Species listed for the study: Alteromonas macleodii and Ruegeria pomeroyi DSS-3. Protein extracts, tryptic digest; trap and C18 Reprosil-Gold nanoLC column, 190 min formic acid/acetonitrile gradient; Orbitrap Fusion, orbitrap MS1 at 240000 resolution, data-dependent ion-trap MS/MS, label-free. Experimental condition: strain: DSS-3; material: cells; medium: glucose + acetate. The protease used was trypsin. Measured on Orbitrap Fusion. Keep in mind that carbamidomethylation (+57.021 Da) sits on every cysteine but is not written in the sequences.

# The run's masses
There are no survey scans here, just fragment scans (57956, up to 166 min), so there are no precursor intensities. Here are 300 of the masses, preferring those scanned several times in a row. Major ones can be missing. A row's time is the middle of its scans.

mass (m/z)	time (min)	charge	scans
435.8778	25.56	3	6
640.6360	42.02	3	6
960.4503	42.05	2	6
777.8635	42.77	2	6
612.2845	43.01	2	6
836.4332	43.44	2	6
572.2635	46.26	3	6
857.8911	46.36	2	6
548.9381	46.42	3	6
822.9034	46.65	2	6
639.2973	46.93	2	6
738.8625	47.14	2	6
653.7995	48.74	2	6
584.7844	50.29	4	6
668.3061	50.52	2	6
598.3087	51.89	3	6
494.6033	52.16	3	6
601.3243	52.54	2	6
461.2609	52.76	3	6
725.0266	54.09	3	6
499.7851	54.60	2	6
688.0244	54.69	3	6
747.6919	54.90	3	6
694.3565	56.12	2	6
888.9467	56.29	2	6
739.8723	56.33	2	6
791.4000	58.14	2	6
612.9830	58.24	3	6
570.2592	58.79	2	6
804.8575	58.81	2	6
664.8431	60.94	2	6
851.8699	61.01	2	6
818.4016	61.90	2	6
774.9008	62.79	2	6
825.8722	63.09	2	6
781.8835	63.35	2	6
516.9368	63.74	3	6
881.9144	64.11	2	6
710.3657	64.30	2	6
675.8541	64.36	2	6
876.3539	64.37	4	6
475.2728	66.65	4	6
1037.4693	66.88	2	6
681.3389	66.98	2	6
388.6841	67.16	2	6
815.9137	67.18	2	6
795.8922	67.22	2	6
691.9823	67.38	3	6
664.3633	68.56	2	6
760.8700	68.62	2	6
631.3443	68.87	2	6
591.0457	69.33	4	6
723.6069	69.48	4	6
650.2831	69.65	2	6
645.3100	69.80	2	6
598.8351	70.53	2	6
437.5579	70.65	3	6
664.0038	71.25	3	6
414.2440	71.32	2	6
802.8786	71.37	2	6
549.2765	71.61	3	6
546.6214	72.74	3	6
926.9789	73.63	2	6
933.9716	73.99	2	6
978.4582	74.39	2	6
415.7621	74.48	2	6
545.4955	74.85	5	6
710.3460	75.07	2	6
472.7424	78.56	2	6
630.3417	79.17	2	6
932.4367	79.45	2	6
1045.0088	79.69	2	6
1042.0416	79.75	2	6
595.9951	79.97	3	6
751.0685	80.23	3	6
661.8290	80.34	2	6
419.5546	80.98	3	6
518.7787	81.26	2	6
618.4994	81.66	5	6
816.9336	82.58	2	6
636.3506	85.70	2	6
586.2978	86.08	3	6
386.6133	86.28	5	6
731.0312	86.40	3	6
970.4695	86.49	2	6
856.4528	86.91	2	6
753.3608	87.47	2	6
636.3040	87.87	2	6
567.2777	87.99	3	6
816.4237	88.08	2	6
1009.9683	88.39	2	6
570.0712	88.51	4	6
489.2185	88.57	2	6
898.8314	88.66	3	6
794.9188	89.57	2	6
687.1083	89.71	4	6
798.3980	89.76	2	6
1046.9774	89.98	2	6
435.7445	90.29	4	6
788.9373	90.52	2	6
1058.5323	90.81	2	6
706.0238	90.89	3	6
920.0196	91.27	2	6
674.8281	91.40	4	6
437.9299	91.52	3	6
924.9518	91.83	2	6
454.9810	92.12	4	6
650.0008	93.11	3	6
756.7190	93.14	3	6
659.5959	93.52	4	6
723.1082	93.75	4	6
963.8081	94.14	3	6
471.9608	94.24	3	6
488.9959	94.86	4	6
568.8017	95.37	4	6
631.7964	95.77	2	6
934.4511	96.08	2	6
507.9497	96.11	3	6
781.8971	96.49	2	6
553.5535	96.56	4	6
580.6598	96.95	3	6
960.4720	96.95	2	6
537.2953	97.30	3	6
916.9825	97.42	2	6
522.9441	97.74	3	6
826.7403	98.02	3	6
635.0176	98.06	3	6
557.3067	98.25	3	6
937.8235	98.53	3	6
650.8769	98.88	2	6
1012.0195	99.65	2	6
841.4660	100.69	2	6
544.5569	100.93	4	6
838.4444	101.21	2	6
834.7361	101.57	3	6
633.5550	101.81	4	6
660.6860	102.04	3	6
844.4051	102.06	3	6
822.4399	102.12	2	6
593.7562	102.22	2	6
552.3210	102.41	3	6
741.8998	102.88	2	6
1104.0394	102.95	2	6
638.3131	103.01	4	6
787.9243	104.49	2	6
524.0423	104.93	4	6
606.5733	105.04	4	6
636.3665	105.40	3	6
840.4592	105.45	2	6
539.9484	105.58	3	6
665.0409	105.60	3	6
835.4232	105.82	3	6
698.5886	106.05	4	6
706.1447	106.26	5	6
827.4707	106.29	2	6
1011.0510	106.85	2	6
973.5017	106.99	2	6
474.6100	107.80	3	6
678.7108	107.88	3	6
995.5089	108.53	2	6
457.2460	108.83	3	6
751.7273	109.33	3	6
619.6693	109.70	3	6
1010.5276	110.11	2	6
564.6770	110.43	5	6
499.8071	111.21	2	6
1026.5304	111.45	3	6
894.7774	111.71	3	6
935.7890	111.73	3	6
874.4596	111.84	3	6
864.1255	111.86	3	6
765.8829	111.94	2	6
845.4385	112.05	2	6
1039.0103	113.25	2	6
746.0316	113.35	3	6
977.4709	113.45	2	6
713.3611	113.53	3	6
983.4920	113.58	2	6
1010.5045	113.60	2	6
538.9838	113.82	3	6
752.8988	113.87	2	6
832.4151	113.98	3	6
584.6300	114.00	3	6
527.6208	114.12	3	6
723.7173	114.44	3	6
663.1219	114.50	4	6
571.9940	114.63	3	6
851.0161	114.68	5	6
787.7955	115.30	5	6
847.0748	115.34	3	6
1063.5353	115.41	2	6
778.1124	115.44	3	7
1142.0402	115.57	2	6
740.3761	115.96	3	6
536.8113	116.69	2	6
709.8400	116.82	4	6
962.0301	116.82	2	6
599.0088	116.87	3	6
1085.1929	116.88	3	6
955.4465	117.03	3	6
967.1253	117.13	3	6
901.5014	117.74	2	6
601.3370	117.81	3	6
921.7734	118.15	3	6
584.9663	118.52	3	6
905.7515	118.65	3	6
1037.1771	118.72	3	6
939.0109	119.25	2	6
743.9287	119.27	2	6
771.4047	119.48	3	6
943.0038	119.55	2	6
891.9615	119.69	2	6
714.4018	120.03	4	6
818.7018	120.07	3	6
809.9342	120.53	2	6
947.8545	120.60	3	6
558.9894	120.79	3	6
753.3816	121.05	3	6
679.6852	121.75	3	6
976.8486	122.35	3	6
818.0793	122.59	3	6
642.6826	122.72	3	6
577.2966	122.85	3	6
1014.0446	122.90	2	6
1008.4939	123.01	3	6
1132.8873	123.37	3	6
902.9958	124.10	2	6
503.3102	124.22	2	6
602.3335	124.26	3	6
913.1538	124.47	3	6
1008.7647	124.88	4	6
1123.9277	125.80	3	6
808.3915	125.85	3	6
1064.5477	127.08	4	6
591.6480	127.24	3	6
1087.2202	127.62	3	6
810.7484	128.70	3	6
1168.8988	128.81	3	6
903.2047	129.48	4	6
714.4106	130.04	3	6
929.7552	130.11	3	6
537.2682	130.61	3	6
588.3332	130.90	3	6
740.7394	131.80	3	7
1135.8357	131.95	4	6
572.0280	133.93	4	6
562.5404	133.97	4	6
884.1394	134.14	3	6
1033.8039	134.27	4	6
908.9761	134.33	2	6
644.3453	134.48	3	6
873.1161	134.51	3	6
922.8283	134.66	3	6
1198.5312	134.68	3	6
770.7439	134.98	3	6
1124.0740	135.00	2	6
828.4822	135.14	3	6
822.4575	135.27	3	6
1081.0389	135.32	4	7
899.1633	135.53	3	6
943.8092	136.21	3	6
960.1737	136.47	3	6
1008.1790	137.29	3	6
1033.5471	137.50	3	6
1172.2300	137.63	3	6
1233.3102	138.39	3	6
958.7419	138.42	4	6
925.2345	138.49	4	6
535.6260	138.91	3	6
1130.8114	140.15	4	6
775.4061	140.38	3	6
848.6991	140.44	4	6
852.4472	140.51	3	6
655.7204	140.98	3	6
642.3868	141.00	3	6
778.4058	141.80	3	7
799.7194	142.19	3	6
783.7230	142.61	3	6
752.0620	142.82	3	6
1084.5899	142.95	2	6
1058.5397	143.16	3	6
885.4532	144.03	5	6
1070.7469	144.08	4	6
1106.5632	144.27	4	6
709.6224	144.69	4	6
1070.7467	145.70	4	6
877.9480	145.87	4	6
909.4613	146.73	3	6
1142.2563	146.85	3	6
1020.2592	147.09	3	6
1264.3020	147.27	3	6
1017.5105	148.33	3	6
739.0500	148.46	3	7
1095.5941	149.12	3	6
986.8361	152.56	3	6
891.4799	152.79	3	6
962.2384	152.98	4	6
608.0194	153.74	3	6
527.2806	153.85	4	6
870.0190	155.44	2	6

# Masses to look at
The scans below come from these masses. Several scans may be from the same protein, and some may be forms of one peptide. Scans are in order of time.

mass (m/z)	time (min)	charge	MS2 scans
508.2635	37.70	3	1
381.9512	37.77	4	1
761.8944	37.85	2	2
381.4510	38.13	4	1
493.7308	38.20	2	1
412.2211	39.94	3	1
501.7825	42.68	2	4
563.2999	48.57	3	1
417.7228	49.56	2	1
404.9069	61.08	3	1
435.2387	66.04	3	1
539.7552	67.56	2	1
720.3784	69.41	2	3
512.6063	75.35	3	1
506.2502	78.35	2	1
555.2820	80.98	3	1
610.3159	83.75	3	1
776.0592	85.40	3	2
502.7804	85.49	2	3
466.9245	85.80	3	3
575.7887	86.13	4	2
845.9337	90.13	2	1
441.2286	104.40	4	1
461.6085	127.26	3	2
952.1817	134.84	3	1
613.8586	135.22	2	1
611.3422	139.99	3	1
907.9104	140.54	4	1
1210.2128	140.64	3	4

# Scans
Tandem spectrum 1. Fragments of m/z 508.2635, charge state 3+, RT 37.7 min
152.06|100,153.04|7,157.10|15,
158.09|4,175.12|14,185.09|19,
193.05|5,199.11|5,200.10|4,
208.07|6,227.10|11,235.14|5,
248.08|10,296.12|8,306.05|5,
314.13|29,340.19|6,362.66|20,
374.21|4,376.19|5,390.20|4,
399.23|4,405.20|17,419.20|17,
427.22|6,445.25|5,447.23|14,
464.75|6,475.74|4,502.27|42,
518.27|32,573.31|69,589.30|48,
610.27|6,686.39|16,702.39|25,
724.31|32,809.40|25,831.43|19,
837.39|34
Match: SHRNDGGLIAGAQAR [high]
Fragment annotation: y1-NH3 158.09; y1 175.12; int(AGA) 200.10; b7^2+ 362.66; y3 374.21; b8^2+ 419.20; y4 445.25; b9^2+ 475.74; y5 502.27; y6 573.31; b5 610.27; y7 686.39; b7 724.31; a8 809.40; b8 837.39

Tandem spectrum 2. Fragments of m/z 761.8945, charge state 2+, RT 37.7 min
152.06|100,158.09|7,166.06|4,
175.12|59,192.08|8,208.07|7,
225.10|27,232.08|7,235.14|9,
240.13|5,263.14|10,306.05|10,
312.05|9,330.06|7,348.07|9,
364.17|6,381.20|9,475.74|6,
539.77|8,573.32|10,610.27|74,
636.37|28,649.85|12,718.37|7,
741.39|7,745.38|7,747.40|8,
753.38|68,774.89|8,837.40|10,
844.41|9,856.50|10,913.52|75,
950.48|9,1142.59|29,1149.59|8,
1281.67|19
The same neutral mass as scan 1, in a different charge state and at about the same time. The peaks in common include that scan's b5, b8, b9^2+, y1 and y6.
Match: SHRNDGGLIAGAQAR [high]
Fragment annotation: y1-NH3 158.09; y1 175.12; b2 225.10; b3-NH3 364.17; b3 381.20; b9^2+ 475.74; b11^2+ 539.77; y6 573.32; b5 610.27; y13^2+ 649.85; y14^2+ 718.37; precursor-NH3^2+ 753.38; b8 837.40; y9 856.50; y10 913.52; b9 950.48; y12 1142.59; b12 1149.59; y13-NH3 1281.67

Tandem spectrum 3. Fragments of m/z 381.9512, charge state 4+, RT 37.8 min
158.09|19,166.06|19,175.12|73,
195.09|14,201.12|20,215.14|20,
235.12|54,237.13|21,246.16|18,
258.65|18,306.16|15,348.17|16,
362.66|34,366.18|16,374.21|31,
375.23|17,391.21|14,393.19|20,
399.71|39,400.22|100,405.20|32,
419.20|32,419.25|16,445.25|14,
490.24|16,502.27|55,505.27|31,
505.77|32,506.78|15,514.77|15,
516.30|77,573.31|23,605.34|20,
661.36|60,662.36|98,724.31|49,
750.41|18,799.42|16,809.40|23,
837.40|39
Match: SHRNDGGLIAGAQAR at M+2 [high]
Fragment annotation: y1-NH3 158.09; y1 175.12; y2 246.16; b7^2+ 362.66; y3 374.21; b8^2+ 419.20; y4 445.25; y5 502.27; y11-H2O^2+ 505.77; y11^2+ 514.77; y6 573.31; b7 724.31; a8 809.40; b8 837.40

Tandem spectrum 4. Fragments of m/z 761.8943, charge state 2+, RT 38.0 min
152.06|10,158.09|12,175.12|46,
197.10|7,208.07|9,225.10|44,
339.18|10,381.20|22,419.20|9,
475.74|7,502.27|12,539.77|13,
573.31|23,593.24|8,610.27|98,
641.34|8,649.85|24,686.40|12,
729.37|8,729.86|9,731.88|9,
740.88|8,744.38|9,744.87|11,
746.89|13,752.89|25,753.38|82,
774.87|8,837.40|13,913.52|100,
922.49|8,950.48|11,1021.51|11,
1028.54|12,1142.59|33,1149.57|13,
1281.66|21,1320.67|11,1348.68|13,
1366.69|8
The same precursor as scan 2 and at about the same time. The peaks in common include that scan's b9^2+, b11^2+, b12, y1, y6, y10, y12 and y13^2+.
Match: SHRNDGGLIAGAQAR [high]
Fragment annotation: y1-NH3 158.09; y1 175.12; a2 197.10; b2 225.10; b3 381.20; b8^2+ 419.20; b9^2+ 475.74; y5 502.27; b11^2+ 539.77; y6 573.31; b5-NH3 593.24; b5 610.27; y13-NH3^2+ 641.34; y13^2+ 649.85; y7 686.40; precursor-H2O^2+ 752.89; precursor-NH3^2+ 753.38; b8 837.40; y10 913.52; b9 950.48; b10 1021.51; y11 1028.54; y12 1142.59; b12 1149.57; y13-NH3 1281.66; a14 1320.67; b14 1348.68

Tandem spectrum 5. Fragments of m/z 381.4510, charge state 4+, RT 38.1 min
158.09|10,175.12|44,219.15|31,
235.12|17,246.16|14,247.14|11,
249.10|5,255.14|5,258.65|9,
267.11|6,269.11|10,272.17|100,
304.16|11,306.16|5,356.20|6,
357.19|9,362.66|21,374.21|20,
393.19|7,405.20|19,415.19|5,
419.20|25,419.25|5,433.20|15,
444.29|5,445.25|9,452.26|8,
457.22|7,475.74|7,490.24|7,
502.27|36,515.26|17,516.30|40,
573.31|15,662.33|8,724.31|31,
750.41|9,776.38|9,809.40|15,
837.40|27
Same neutral mass as scan 2, at another charge and at about the same time. Shared peaks include that scan's b8, b9^2+, y1 and y6.
Match: SHRNDGGLIAGAQAR [high]
Fragment annotation: y1-NH3 158.09; y1 175.12; y2 246.16; y3-NH3 357.19; b7^2+ 362.66; y3 374.21; b8^2+ 419.20; y4 445.25; b9^2+ 475.74; y5 502.27; y6 573.31; b7 724.31; a8 809.40; b8 837.40

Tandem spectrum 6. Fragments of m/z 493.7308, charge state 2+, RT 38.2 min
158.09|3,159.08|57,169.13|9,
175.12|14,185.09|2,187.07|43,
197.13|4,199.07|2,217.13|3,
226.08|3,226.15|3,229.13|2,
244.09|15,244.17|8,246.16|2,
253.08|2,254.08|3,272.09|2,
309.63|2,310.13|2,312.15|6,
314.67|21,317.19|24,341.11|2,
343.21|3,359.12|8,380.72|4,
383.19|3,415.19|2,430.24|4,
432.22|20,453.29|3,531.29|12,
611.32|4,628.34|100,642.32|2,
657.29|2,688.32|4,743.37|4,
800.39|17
Match: DAGDPVDAAR [high]
Fragment annotation: y1-NH3 158.09; a2 159.08; int(PV-CO) 169.13; y1 175.12; b2 187.07; int(PV) 197.13; b3-H2O 226.08; y2-NH3 229.13; b3 244.09; y2 246.16; int(DPV) 312.15; y6^2+ 314.67; y3 317.19; b4-H2O 341.11; b4 359.12; int(PVDA) 383.19; y4-NH3 415.19; y4 432.22; y5 531.29; y6-NH3 611.32; y6 628.34; y7 743.37; y8 800.39

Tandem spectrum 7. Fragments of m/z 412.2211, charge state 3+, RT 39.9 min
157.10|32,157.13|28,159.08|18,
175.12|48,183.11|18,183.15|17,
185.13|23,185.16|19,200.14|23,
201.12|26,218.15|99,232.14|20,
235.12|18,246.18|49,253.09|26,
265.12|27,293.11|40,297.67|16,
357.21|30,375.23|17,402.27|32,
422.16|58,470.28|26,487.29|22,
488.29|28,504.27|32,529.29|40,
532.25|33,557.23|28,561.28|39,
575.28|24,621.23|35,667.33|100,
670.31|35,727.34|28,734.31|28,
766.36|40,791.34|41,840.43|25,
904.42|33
Match: IDRSM[Oxidation]DVAIAK [high]
Fragment annotation: y2-H2O 200.14; a2 201.12; y2 218.15; y4 402.27; y10-CH4SO^2+ 529.29; y10^2+ 561.28; b6-CH4SO 670.31; b6 734.31; b8 904.42

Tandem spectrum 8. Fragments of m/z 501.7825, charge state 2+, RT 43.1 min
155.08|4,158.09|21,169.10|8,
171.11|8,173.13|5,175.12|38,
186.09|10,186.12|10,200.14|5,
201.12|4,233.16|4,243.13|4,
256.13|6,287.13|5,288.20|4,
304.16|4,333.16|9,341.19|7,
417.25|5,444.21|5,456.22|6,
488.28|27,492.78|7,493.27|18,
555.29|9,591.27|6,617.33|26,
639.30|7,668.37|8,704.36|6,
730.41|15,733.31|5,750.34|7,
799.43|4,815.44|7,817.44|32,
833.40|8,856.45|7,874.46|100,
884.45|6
Match: KGSLEALER [high]
Fragment annotation: y1-NH3 158.09; b2-NH3 169.10; int(SL-CO) 173.13; y1 175.12; b2 186.12; int(SL) 201.12; int(LE) 243.13; b3-NH3 256.13; y2-NH3 287.13; y2 304.16; y3 417.25; y4 488.28; precursor-H2O^2+ 492.78; precursor-NH3^2+ 493.27; y5 617.33; y6 730.41; y7-H2O 799.43; y7 817.44; y8-H2O 856.45; y8 874.46

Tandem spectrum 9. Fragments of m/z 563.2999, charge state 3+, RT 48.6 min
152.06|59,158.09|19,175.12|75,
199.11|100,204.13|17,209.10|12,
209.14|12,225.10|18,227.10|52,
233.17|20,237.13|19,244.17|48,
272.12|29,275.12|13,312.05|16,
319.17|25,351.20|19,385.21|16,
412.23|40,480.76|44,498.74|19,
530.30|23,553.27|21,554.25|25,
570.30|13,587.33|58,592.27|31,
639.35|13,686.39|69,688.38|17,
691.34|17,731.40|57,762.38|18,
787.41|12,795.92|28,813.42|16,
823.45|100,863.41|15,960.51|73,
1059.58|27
Match: LRPSGQSSLAVSADGSR [fairly high]
Fragment annotation: y1-NH3 158.09; y1 175.12; y3 319.17; y6 592.27; b6 639.35; y7 691.34; y8 762.38; b8 813.42

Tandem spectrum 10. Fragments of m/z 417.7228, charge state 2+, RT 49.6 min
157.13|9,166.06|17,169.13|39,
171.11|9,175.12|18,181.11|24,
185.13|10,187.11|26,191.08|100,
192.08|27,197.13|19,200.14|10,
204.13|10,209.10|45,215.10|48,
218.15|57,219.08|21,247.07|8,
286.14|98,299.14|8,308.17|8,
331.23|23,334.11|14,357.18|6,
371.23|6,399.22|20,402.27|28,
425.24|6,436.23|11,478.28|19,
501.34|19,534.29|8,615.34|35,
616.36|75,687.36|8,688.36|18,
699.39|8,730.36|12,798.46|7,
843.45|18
Against scan 7, the neutral mass is about 400.21 Da lighter. Recurring here: that scan's y2 and y4. Shifted by that mass: that scan's b6 to 334.11 (b3 here).
Match: SMDVAIAK [high]
Fragment annotation: a2 191.08; y2-H2O 200.14; y2 218.15; b2 219.08; int(DVA) 286.14; y3 331.23; b3 334.11; int(DVAI) 399.22; y4 402.27; y5 501.34; y6 616.36
Further peaks fit a co-eluting peptide: AHPVLDHGFVR [z=3] - y1 175.12; b2 209.10; y4 478.28; y5 615.34; y6 730.36; y7 843.45

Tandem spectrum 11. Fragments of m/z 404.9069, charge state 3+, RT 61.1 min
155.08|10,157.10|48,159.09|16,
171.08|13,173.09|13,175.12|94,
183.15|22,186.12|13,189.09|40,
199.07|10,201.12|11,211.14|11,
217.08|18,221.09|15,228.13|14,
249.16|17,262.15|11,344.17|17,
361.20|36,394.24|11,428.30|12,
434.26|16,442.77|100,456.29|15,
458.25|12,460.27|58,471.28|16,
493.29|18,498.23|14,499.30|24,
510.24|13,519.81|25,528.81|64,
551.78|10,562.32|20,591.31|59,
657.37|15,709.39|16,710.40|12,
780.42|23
Match: GVATPLETIRR [high]
Fragment annotation: int(AT-H2O) 155.08; b2 157.10; int(AT) 173.09; y1 175.12; int(PL-CO) 183.15; int(PL) 211.14; b3 228.13; y6^2+ 394.24; y7-NH3^2+ 434.26; y7^2+ 442.77; y8^2+ 493.29; y9^2+ 528.81; y5-NH3 657.37

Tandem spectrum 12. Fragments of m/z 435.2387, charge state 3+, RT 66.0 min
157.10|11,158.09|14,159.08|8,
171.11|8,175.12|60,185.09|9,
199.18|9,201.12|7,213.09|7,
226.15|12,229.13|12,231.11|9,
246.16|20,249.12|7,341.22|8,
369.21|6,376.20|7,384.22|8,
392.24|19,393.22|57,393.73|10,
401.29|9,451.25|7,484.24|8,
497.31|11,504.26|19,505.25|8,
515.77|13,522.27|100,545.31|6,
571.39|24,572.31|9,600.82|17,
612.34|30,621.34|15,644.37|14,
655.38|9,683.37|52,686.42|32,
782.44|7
Match: KPTGIDAVEFAR [high]
Fragment annotation: y1-NH3 158.09; int(TG) 159.08; int(GI) 171.11; y1 175.12; b2 226.15; y2-NH3 229.13; y2 246.16; int(PTGI) 369.21; y3-NH3 376.20; b4 384.22; y3 393.22; int(PTGID) 484.24; b5 497.31; y4-H2O 504.26; y4 522.27; b6 612.34; y5 621.34; a7 655.38; b7 683.37; b8 782.44

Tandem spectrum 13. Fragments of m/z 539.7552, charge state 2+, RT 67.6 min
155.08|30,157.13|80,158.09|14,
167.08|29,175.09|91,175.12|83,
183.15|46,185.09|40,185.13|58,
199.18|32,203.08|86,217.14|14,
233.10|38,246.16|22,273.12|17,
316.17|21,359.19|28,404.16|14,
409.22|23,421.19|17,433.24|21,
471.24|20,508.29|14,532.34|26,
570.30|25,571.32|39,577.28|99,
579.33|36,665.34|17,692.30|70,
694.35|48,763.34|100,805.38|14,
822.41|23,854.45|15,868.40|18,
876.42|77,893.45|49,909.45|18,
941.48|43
Match: AMLADGVMDR [high]
Fragment annotation: y1-NH3 158.09; a2 175.09; y1 175.12; b2 203.08; y2-NH3 273.12; b3 316.17; y3-NH3 404.16; y3 421.19; y5 577.28; y6 692.30; y7 763.34; y8 876.42
Further peaks fit a co-eluting peptide: ALAQDAVSFR [z=2] - b2 185.13; y3 409.22; y4 508.29; y5 579.33; y6 694.35; y7 822.41; y8 893.45

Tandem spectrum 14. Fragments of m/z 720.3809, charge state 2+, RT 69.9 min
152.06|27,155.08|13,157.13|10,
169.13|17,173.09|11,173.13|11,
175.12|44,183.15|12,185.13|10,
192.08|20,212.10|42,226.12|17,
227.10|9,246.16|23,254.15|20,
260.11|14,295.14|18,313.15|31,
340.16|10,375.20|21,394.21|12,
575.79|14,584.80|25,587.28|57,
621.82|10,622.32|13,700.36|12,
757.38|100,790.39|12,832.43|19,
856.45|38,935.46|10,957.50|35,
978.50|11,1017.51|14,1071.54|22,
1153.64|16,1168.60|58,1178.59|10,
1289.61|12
Match: ATVPNTVGLPDEAR [high]
Fragment annotation: b2-H2O 155.08; b2 173.09; y1 175.12; int(PN) 212.10; y2 246.16; b3-H2O 254.15; int(PNT-H2O) 295.14; int(PNT) 313.15; y3 375.20; y11^2+ 584.80; y5 587.28; y6 700.36; y7 757.38; y8 856.45; y9 957.50; y10 1071.54; y11 1168.60

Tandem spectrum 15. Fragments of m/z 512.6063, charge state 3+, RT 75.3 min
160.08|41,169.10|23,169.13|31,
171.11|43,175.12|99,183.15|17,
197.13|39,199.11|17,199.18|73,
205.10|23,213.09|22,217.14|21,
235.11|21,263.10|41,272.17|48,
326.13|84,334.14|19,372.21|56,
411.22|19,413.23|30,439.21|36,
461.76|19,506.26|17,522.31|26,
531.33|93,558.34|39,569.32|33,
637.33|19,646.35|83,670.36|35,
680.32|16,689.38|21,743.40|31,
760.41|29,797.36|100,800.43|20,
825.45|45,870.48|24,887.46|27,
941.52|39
Match: MGHIPISGPDGSLVR [high]
Fragment annotation: y1 175.12; b3 326.13; y7^2+ 372.21; a4 411.22; b4 439.21; y5 531.33; y6 646.35; y7 743.40; y8 800.43; y9 887.46

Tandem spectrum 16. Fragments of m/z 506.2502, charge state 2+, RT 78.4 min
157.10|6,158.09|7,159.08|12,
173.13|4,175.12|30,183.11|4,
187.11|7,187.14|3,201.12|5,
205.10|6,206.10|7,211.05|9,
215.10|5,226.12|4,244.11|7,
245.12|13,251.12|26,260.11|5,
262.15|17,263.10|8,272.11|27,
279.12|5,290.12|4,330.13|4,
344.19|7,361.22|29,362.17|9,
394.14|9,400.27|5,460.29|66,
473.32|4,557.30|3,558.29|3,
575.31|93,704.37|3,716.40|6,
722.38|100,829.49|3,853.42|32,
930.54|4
Match: GTMFDVVSR [high]
Fragment annotation: y1-NH3 158.09; b2 159.08; y1 175.12; int(VS) 187.11; int(DV) 215.10; y2-NH3 245.12; int(MF-CO) 251.12; y2 262.15; int(FD) 263.10; b3-H2O 272.11; int(MF) 279.12; b3 290.12; y3-NH3 344.19; y3 361.22; int(FDV) 362.17; int(MFD) 394.14; y4 460.29; y5-H2O 557.30; y5-NH3 558.29; y5 575.31; y6-H2O 704.37; y6 722.38; y7 853.42

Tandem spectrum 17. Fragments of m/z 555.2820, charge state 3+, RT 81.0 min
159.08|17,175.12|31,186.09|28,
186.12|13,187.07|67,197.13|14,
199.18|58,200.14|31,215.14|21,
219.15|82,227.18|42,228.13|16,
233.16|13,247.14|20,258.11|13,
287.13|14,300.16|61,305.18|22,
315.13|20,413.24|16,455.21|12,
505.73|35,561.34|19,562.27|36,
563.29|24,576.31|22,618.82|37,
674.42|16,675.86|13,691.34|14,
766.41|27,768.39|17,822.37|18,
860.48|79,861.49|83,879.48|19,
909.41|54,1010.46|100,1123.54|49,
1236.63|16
Match: GAGEILLTSMDRDGTK [high]
Fragment annotation: b3 186.09; int(AGE) 258.11; a4 287.13; int(GEI) 300.16; y3 305.18; b4 315.13; int(GEIL) 413.24; y8^2+ 455.21; y9^2+ 505.73; y10^2+ 562.27; y5 576.31; y11^2+ 618.82; y6 691.34; y14^2+ 768.39; y7 822.37; y8 909.41; y9 1010.46; y10 1123.54; y11 1236.63

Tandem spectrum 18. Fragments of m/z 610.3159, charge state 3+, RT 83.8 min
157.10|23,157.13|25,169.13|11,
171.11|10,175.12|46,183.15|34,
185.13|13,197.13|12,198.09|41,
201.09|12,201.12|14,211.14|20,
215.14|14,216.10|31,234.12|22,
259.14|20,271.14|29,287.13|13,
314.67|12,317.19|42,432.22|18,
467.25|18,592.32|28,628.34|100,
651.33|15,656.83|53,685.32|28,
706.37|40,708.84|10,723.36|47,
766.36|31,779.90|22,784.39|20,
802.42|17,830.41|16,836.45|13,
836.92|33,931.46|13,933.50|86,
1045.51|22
Compared with scan 6, the neutral mass is about 842.48 Da heavier. Recurring here: scan 6's y1, y3, y4, y6 and y6^2+.
Match: GVNFVGLRDAGDPVDAAR [fairly high]
Fragment annotation: b2 157.10; y1 175.12; b3 271.14; y6^2+ 314.67; y3 317.19; y4 432.22; y6 628.34; y13^2+ 656.83; y14^2+ 706.37; y15^2+ 779.90; y16^2+ 836.92

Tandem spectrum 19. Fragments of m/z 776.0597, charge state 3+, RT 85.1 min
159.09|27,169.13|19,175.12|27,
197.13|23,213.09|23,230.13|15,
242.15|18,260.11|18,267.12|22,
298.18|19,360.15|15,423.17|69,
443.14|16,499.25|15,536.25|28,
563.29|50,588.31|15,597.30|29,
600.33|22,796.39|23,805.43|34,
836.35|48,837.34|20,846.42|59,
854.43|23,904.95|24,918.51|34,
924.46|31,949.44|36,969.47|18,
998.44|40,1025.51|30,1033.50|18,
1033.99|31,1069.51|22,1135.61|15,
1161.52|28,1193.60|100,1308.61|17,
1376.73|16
Match: YMQLVPVTSNPATGAAHAAEAAR [fairly high]
Fragment annotation: y1 175.12; a2 267.12; int(PVT) 298.18; b3 423.17; int(PVTSN) 499.25; b4 536.25; y6 588.31; y13^2+ 597.30; y18^2+ 846.42; y10 924.46; y11 1025.51; y13 1193.60
Further peaks fit a co-eluting peptide: YNRDGTEIPDFVLNKPQYR [z=3] - y4 563.29; y6 805.43; b7 836.35; y7 918.51; b8 949.44; b10 1161.52; y11 1376.73

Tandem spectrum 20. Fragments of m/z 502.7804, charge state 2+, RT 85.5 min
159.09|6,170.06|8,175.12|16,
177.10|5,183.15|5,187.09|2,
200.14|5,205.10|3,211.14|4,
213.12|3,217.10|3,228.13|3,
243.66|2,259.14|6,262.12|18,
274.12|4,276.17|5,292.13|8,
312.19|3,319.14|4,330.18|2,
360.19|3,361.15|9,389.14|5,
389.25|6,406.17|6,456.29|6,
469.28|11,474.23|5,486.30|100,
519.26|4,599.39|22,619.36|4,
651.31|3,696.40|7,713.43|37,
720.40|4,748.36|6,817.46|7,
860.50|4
Match: SGFNLPLTR [high]
Fragment annotation: y1 175.12; int(GF-CO) 177.10; int(LP-CO) 183.15; int(NL-CO) 200.14; int(GF) 205.10; int(LP) 211.14; int(NL) 228.13; y4^2+ 243.66; y2-NH3 259.14; int(FN) 262.12; b3-H2O 274.12; y2 276.17; b3 292.13; int(PLT) 312.19; int(GFN) 319.14; b4-NH3 389.14; y3 389.25; b4 406.17; y4-NH3 469.28; y4 486.30; b5 519.26; y5 599.39; y6-NH3 696.40; y6 713.43; y7 860.50

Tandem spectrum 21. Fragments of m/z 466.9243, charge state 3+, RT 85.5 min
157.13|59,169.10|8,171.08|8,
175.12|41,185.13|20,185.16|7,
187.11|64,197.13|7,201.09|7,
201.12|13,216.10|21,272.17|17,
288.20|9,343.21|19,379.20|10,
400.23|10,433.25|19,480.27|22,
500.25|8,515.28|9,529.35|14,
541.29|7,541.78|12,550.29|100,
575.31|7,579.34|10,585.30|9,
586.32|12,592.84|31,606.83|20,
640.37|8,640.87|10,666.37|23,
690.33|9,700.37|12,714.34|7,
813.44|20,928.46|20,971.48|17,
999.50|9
Match: KGSLEALERDLPA [fairly high]
Fragment annotation: b2-NH3 169.10; y2 187.11; b5 515.28; b10-H2O^2+ 541.29; b10-NH3^2+ 541.78; b10^2+ 550.29; b6 586.32; b11^2+ 606.83; y6 700.37

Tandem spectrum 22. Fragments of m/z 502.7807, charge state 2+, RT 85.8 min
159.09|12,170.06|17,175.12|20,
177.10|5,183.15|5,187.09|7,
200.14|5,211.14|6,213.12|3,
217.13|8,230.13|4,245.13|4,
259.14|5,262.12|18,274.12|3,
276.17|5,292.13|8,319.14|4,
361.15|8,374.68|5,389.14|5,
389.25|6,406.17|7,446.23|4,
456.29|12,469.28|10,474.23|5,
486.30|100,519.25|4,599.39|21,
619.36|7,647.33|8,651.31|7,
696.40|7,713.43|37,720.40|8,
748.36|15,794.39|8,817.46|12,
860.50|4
The same precursor as scan 20 and at about the same time. Shared peaks include scan 20's b5, y1, y2, y3, y4, y5, y6 and y7.
Match: SGFNLPLTR [high]
Fragment annotation: y1 175.12; int(LP-CO) 183.15; int(LP) 211.14; y2-NH3 259.14; int(FN) 262.12; b3-H2O 274.12; y2 276.17; b3 292.13; int(GFN) 319.14; b4-NH3 389.14; y3 389.25; b4 406.17; y4-NH3 469.28; y4 486.30; b5 519.25; y5 599.39; y6-NH3 696.40; y6 713.43; y7 860.50

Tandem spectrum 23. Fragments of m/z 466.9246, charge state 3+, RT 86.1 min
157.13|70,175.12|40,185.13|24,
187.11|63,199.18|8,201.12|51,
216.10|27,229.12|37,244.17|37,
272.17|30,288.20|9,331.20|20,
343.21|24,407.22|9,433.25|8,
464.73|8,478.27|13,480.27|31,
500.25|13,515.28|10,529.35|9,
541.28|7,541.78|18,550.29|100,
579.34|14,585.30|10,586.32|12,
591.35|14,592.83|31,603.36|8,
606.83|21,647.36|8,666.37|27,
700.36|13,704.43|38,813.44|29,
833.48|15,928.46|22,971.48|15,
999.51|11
Same precursor as scan 21. Shared peaks include that scan's b5, b6, b10^2+, b11^2+, y2 and y6.
Match: KGSLEALERDLPA [fairly high]
Fragment annotation: y2 187.11; y7^2+ 407.22; b5 515.28; b10-H2O^2+ 541.28; b10-NH3^2+ 541.78; b10^2+ 550.29; b6 586.32; b11^2+ 606.83; y6 700.36; y7 813.44

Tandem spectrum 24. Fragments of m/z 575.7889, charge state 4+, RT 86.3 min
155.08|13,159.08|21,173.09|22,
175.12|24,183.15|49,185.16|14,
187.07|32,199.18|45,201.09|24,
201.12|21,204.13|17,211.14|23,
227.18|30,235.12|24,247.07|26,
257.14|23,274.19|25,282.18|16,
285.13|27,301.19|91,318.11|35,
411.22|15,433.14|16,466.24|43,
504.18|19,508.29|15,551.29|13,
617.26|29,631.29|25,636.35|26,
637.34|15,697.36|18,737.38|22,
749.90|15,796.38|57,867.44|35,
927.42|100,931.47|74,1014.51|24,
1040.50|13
Match: ADMDALPIAEATGLPHASTHPGK [high]
Fragment annotation: a2 159.08; b2 187.07; y2 204.13; int(ALP) 282.18; y3 301.19; b3 318.11; int(PIAE) 411.22; b4 433.14; y9^2+ 466.24; b5 504.18; y11^2+ 551.29; b6 617.26; int(PHASTH) 631.29; y13^2+ 637.34; y7 697.36; y15^2+ 737.38; y9 931.47

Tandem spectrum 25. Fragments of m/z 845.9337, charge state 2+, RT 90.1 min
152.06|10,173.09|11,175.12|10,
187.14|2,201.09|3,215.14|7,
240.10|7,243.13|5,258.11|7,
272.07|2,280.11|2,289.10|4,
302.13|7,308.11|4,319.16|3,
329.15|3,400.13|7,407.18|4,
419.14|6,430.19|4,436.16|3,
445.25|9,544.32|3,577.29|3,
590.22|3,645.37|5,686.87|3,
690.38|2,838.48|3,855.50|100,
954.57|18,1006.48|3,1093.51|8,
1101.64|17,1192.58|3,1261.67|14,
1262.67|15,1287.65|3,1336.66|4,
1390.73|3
Match: TAEQCFVPLTVGGGVR [high]
Fragment annotation: b2 173.09; y1 175.12; int(LT-CO) 187.14; int(AE) 201.09; int(LT) 215.14; int(EQ-H2O) 240.10; int(EQ) 258.11; int(CF-CO) 280.11; int(QC) 289.10; b3 302.13; int(CF) 308.11; int(AEQ) 329.15; int(CFV) 407.18; b4 430.19; int(QCF) 436.16; y5 445.25; y6 544.32; b5 590.22; y7 645.37; y9-NH3 838.48; y9 855.50; y10 954.57; y11 1101.64; y12 1261.67; y12 isotope 1262.67

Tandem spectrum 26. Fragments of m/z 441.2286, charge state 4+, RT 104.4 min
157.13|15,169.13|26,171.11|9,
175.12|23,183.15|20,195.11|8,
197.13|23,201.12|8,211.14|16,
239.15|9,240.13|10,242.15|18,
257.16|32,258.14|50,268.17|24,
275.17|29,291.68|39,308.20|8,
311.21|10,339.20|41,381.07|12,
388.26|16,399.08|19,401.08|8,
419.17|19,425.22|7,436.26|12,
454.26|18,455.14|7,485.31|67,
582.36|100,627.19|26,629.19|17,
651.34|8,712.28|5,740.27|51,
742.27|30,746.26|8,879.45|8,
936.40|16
Match: not identified

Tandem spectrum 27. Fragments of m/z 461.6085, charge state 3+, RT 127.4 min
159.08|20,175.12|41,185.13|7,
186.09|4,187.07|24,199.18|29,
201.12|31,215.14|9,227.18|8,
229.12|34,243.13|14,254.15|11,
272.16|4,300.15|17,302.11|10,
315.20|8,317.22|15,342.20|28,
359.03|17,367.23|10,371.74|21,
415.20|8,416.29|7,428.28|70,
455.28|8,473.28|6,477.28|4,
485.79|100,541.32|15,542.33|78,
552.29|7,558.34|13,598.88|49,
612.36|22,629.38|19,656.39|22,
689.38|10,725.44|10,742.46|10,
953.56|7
Match: ADLIDLLAGAVRR [high]
Fragment annotation: a2 159.08; y1 175.12; int(LA) 185.13; b2 187.07; int(LI-CO) 199.18; int(DL-CO) 201.12; int(LI) 227.18; int(DL) 229.12; a3 272.16; b3 300.15; y6^2+ 315.20; int(DLI) 342.20; y7^2+ 371.74; y8^2+ 428.28; y9^2+ 485.79; y5-NH3 541.32; y10^2+ 542.33; y5 558.34; y11^2+ 598.88; y6-NH3 612.36; y6 629.38; y12^2+ 656.39; y7-NH3 725.44; y7 742.46; y9-NH3 953.56

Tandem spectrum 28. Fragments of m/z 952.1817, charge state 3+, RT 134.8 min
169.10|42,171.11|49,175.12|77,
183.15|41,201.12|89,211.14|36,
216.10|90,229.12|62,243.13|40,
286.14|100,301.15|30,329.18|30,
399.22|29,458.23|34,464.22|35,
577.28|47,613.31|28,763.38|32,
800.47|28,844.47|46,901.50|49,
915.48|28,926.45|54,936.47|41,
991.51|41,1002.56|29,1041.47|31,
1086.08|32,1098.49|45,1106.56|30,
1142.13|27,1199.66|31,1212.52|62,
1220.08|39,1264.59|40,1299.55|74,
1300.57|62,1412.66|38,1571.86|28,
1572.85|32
Match: unassigned

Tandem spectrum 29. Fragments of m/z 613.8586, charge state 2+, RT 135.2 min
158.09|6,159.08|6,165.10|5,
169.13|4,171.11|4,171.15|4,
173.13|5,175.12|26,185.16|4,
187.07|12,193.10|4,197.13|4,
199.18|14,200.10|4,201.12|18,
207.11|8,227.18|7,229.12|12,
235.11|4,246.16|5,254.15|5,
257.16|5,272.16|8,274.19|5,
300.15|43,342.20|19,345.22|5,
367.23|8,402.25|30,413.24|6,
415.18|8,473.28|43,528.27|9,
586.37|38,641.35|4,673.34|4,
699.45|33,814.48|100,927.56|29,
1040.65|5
Compared with scan 27, this peptide measures about 156.10 Da lighter. Recurring here: scan 27's b2, b3 and y1. Moved by the same mass: that scan's y5 to 402.25 (y4 here), y6 to 473.28 (y5 here), y7 to 586.37 (y6 here).
Match: ADLIDLLAGAVR [high]
Fragment annotation: y1-NH3 158.09; a2 159.08; int(AV) 171.11; y1 175.12; b2 187.07; int(LI-CO) 199.18; int(AGA) 200.10; int(DL-CO) 201.12; int(LI) 227.18; int(DL) 229.12; y2-NH3 257.16; a3 272.16; y2 274.19; b3 300.15; int(DLI) 342.20; y3 345.22; y4 402.25; b4 413.24; y5 473.28; b5 528.27; y6 586.37; b6 641.35; y7 699.45; y8 814.48; y9 927.56; y10 1040.65

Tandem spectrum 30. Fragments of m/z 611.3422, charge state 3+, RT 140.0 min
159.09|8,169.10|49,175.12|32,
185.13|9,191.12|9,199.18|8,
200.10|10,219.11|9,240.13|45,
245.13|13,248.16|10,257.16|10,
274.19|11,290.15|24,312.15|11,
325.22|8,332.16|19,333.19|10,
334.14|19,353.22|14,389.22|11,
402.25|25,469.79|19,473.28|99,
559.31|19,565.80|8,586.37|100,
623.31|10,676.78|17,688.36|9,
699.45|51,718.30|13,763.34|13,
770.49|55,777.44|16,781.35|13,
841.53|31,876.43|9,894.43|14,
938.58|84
Match: AAFADFTGLPAALLAQVR [high]
Fragment annotation: int(PA) 169.10; y1 175.12; int(AL) 185.13; int(AF-CO) 191.12; int(AQ) 200.10; int(AF) 219.11; int(PAA) 240.13; y2-NH3 257.16; y2 274.19; b3 290.15; int(FAD) 334.14; int(LPAA) 353.22; y3 402.25; y9^2+ 469.79; y4 473.28; y5 586.37; y6 699.45; b8-H2O 763.34; y7 770.49; b8 781.35; y8 841.53; b9-H2O 876.43; b9 894.43; y9 938.58

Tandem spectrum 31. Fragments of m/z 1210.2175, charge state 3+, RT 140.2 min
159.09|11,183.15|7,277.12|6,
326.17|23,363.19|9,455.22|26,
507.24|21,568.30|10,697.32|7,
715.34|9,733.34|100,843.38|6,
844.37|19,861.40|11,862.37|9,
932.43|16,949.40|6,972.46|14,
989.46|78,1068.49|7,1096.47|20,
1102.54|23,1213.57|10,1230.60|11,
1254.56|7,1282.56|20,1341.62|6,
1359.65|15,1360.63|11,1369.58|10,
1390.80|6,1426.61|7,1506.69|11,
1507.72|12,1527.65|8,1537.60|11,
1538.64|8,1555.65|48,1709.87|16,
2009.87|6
Match: EADRFDQSFWSGEPLDELFEQIGAQPEGSSEK [high]
Fragment annotation: immonium W 159.09; int(FE) 277.12; int(PLD) 326.17; y3 363.19; int(EPLD) 455.22; y5 507.24; int(PLDEL) 568.30; y7-H2O 715.34; y7 733.34; y8-H2O 843.38; b7-H2O 844.37; y8 861.40; b7 862.37; y9 932.43; b8 949.40; y10 989.46; b9 1096.47; y11 1102.54; y12-NH3 1213.57; y12 1230.60; a10 1254.56; b10 1282.56; y13-H2O 1341.62; y13 1359.65; b11 1369.58; b12 1426.61; y14 1506.69; a13 1527.65; b13-NH3 1538.64; b13 1555.65; b17 2009.87

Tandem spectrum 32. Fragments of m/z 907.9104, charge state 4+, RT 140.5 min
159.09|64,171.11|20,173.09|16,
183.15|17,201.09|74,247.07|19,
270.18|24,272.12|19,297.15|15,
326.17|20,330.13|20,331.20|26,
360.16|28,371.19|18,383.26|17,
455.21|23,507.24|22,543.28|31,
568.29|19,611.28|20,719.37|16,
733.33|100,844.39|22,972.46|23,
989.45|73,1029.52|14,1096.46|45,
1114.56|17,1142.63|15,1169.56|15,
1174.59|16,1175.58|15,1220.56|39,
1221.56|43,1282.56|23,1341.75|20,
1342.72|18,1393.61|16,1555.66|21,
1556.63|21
The same neutral mass as scan 31, at another charge and at about the same time. The peaks in common include scan 31's b9, b10, b13, y5, y7 and y10.
Match: EADRFDQSFWSGEPLDELFEQIGAQPEGSSEK [low]
Fragment annotation: immonium W 159.09; a2 173.09; b2 201.09; int(AQP) 297.15; int(PLD) 326.17; int(EQI) 371.19; int(EPLD) 455.21; y5 507.24; int(PLDEL) 568.29; y7 733.33; y10 989.45; b9 1096.46; b10 1282.56; b13 1555.66
Further peaks fit a co-eluting peptide: IGVILGFTGPIESLTPSMADGAELAMK [z=3] - b2 171.11; b3 270.18; b4 383.26; y7 719.37; y12 1220.56

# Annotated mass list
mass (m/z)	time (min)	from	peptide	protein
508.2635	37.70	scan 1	SHRNDGGLIAGAQAR	tolQ
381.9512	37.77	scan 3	SHRNDGGLIAGAQAR at M+2	tolQ
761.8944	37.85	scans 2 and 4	SHRNDGGLIAGAQAR	tolQ
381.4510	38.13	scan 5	SHRNDGGLIAGAQAR	tolQ
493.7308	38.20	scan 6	DAGDPVDAAR	hisF
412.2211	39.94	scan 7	IDRSM[Oxidation]DVAIAK	tolQ
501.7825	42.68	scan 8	KGSLEALER	Uncharacterized protein (Q5LTX9)
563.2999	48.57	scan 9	LRPSGQSSLAVSADGSR	pqqB
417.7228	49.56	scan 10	SMDVAIAK	tolQ
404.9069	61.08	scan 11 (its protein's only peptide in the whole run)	GVATPLETIRR	SPO2350 (rests on one peptide)
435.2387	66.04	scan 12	KPTGIDAVEFAR	hisF
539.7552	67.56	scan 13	AMLADGVMDR	Amidohydrolase family protein (Q5LPN9)
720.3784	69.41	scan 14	ATVPNTVGLPDEAR	nahG
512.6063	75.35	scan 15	MGHIPISGPDGSLVR	pqqB
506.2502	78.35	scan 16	GTMFDVVSR	hisF
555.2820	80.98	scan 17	GAGEILLTSMDRDGTK	hisF
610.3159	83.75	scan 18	GVNFVGLRDAGDPVDAAR	hisF
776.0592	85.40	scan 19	YMQLVPVTSNPATGAAHAAEAAR	Amidohydrolase family protein (Q5LPN9)
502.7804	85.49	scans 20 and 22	SGFNLPLTR	hisF
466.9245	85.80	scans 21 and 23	KGSLEALERDLPA	Uncharacterized protein (Q5LTX9)
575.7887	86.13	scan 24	ADMDALPIAEATGLPHASTHPGK	Amidohydrolase family protein (Q5LPN9)
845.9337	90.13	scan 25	TAEQCFVPLTVGGGVR	hisF
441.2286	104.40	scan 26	not assigned	-
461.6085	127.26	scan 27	ADLIDLLAGAVRR	nahG
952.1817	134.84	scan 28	not assigned	-
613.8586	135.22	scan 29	ADLIDLLAGAVR	nahG
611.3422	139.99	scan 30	AAFADFTGLPAALLAQVR	nahG
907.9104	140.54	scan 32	EADRFDQSFWSGEPLDELFEQIGAQPEGSSEK (uncertain)	tolQ, if the peptide is right
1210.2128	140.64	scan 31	EADRFDQSFWSGEPLDELFEQIGAQPEGSSEK	tolQ

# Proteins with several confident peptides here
- Scans 1, 2, 3, 4, 5, 7, 10 and 31: 4 peptides of Tol-Pal system protein TolQ (tolQ, Q5LNU1). These scans cover residues 58-89 and 101-126 of its 231 residues. Scan 32 may belong here too.
- Scans 6, 12, 16, 17, 18, 20, 22 and 25: 7 peptides of Imidazole glycerol phosphate synthase subunit HisF (hisF, Q5LU99). These scans cover residues 20-37, 60-84, 148-159 and 165-189 of its 253 residues.
- Scans 8, 21 and 23: 2 peptides of Uncharacterized protein (SPO1281, Q5LTX9). These scans cover residues 91-103 of its 103 residues.
- Scans 9 and 15: 2 peptides of Coenzyme PQQ synthesis protein B (pqqB, Q5LTB1). These scans cover residues 32-48 and 235-249 of its 295 residues.
- Scans 13, 19 and 24: 3 peptides of Amidohydrolase family protein (SPO2809, Q5LPN9). These scans cover residues 78-100, 146-155 and 295-317 of its 389 residues.
- Scans 14, 27, 29 and 30: 4 peptides of 3-hydroxybenzoate 6-hydroxylase (nahG, Q5LQI0). These scans cover residues 105-117, 182-195 and 242-259 of its 388 residues.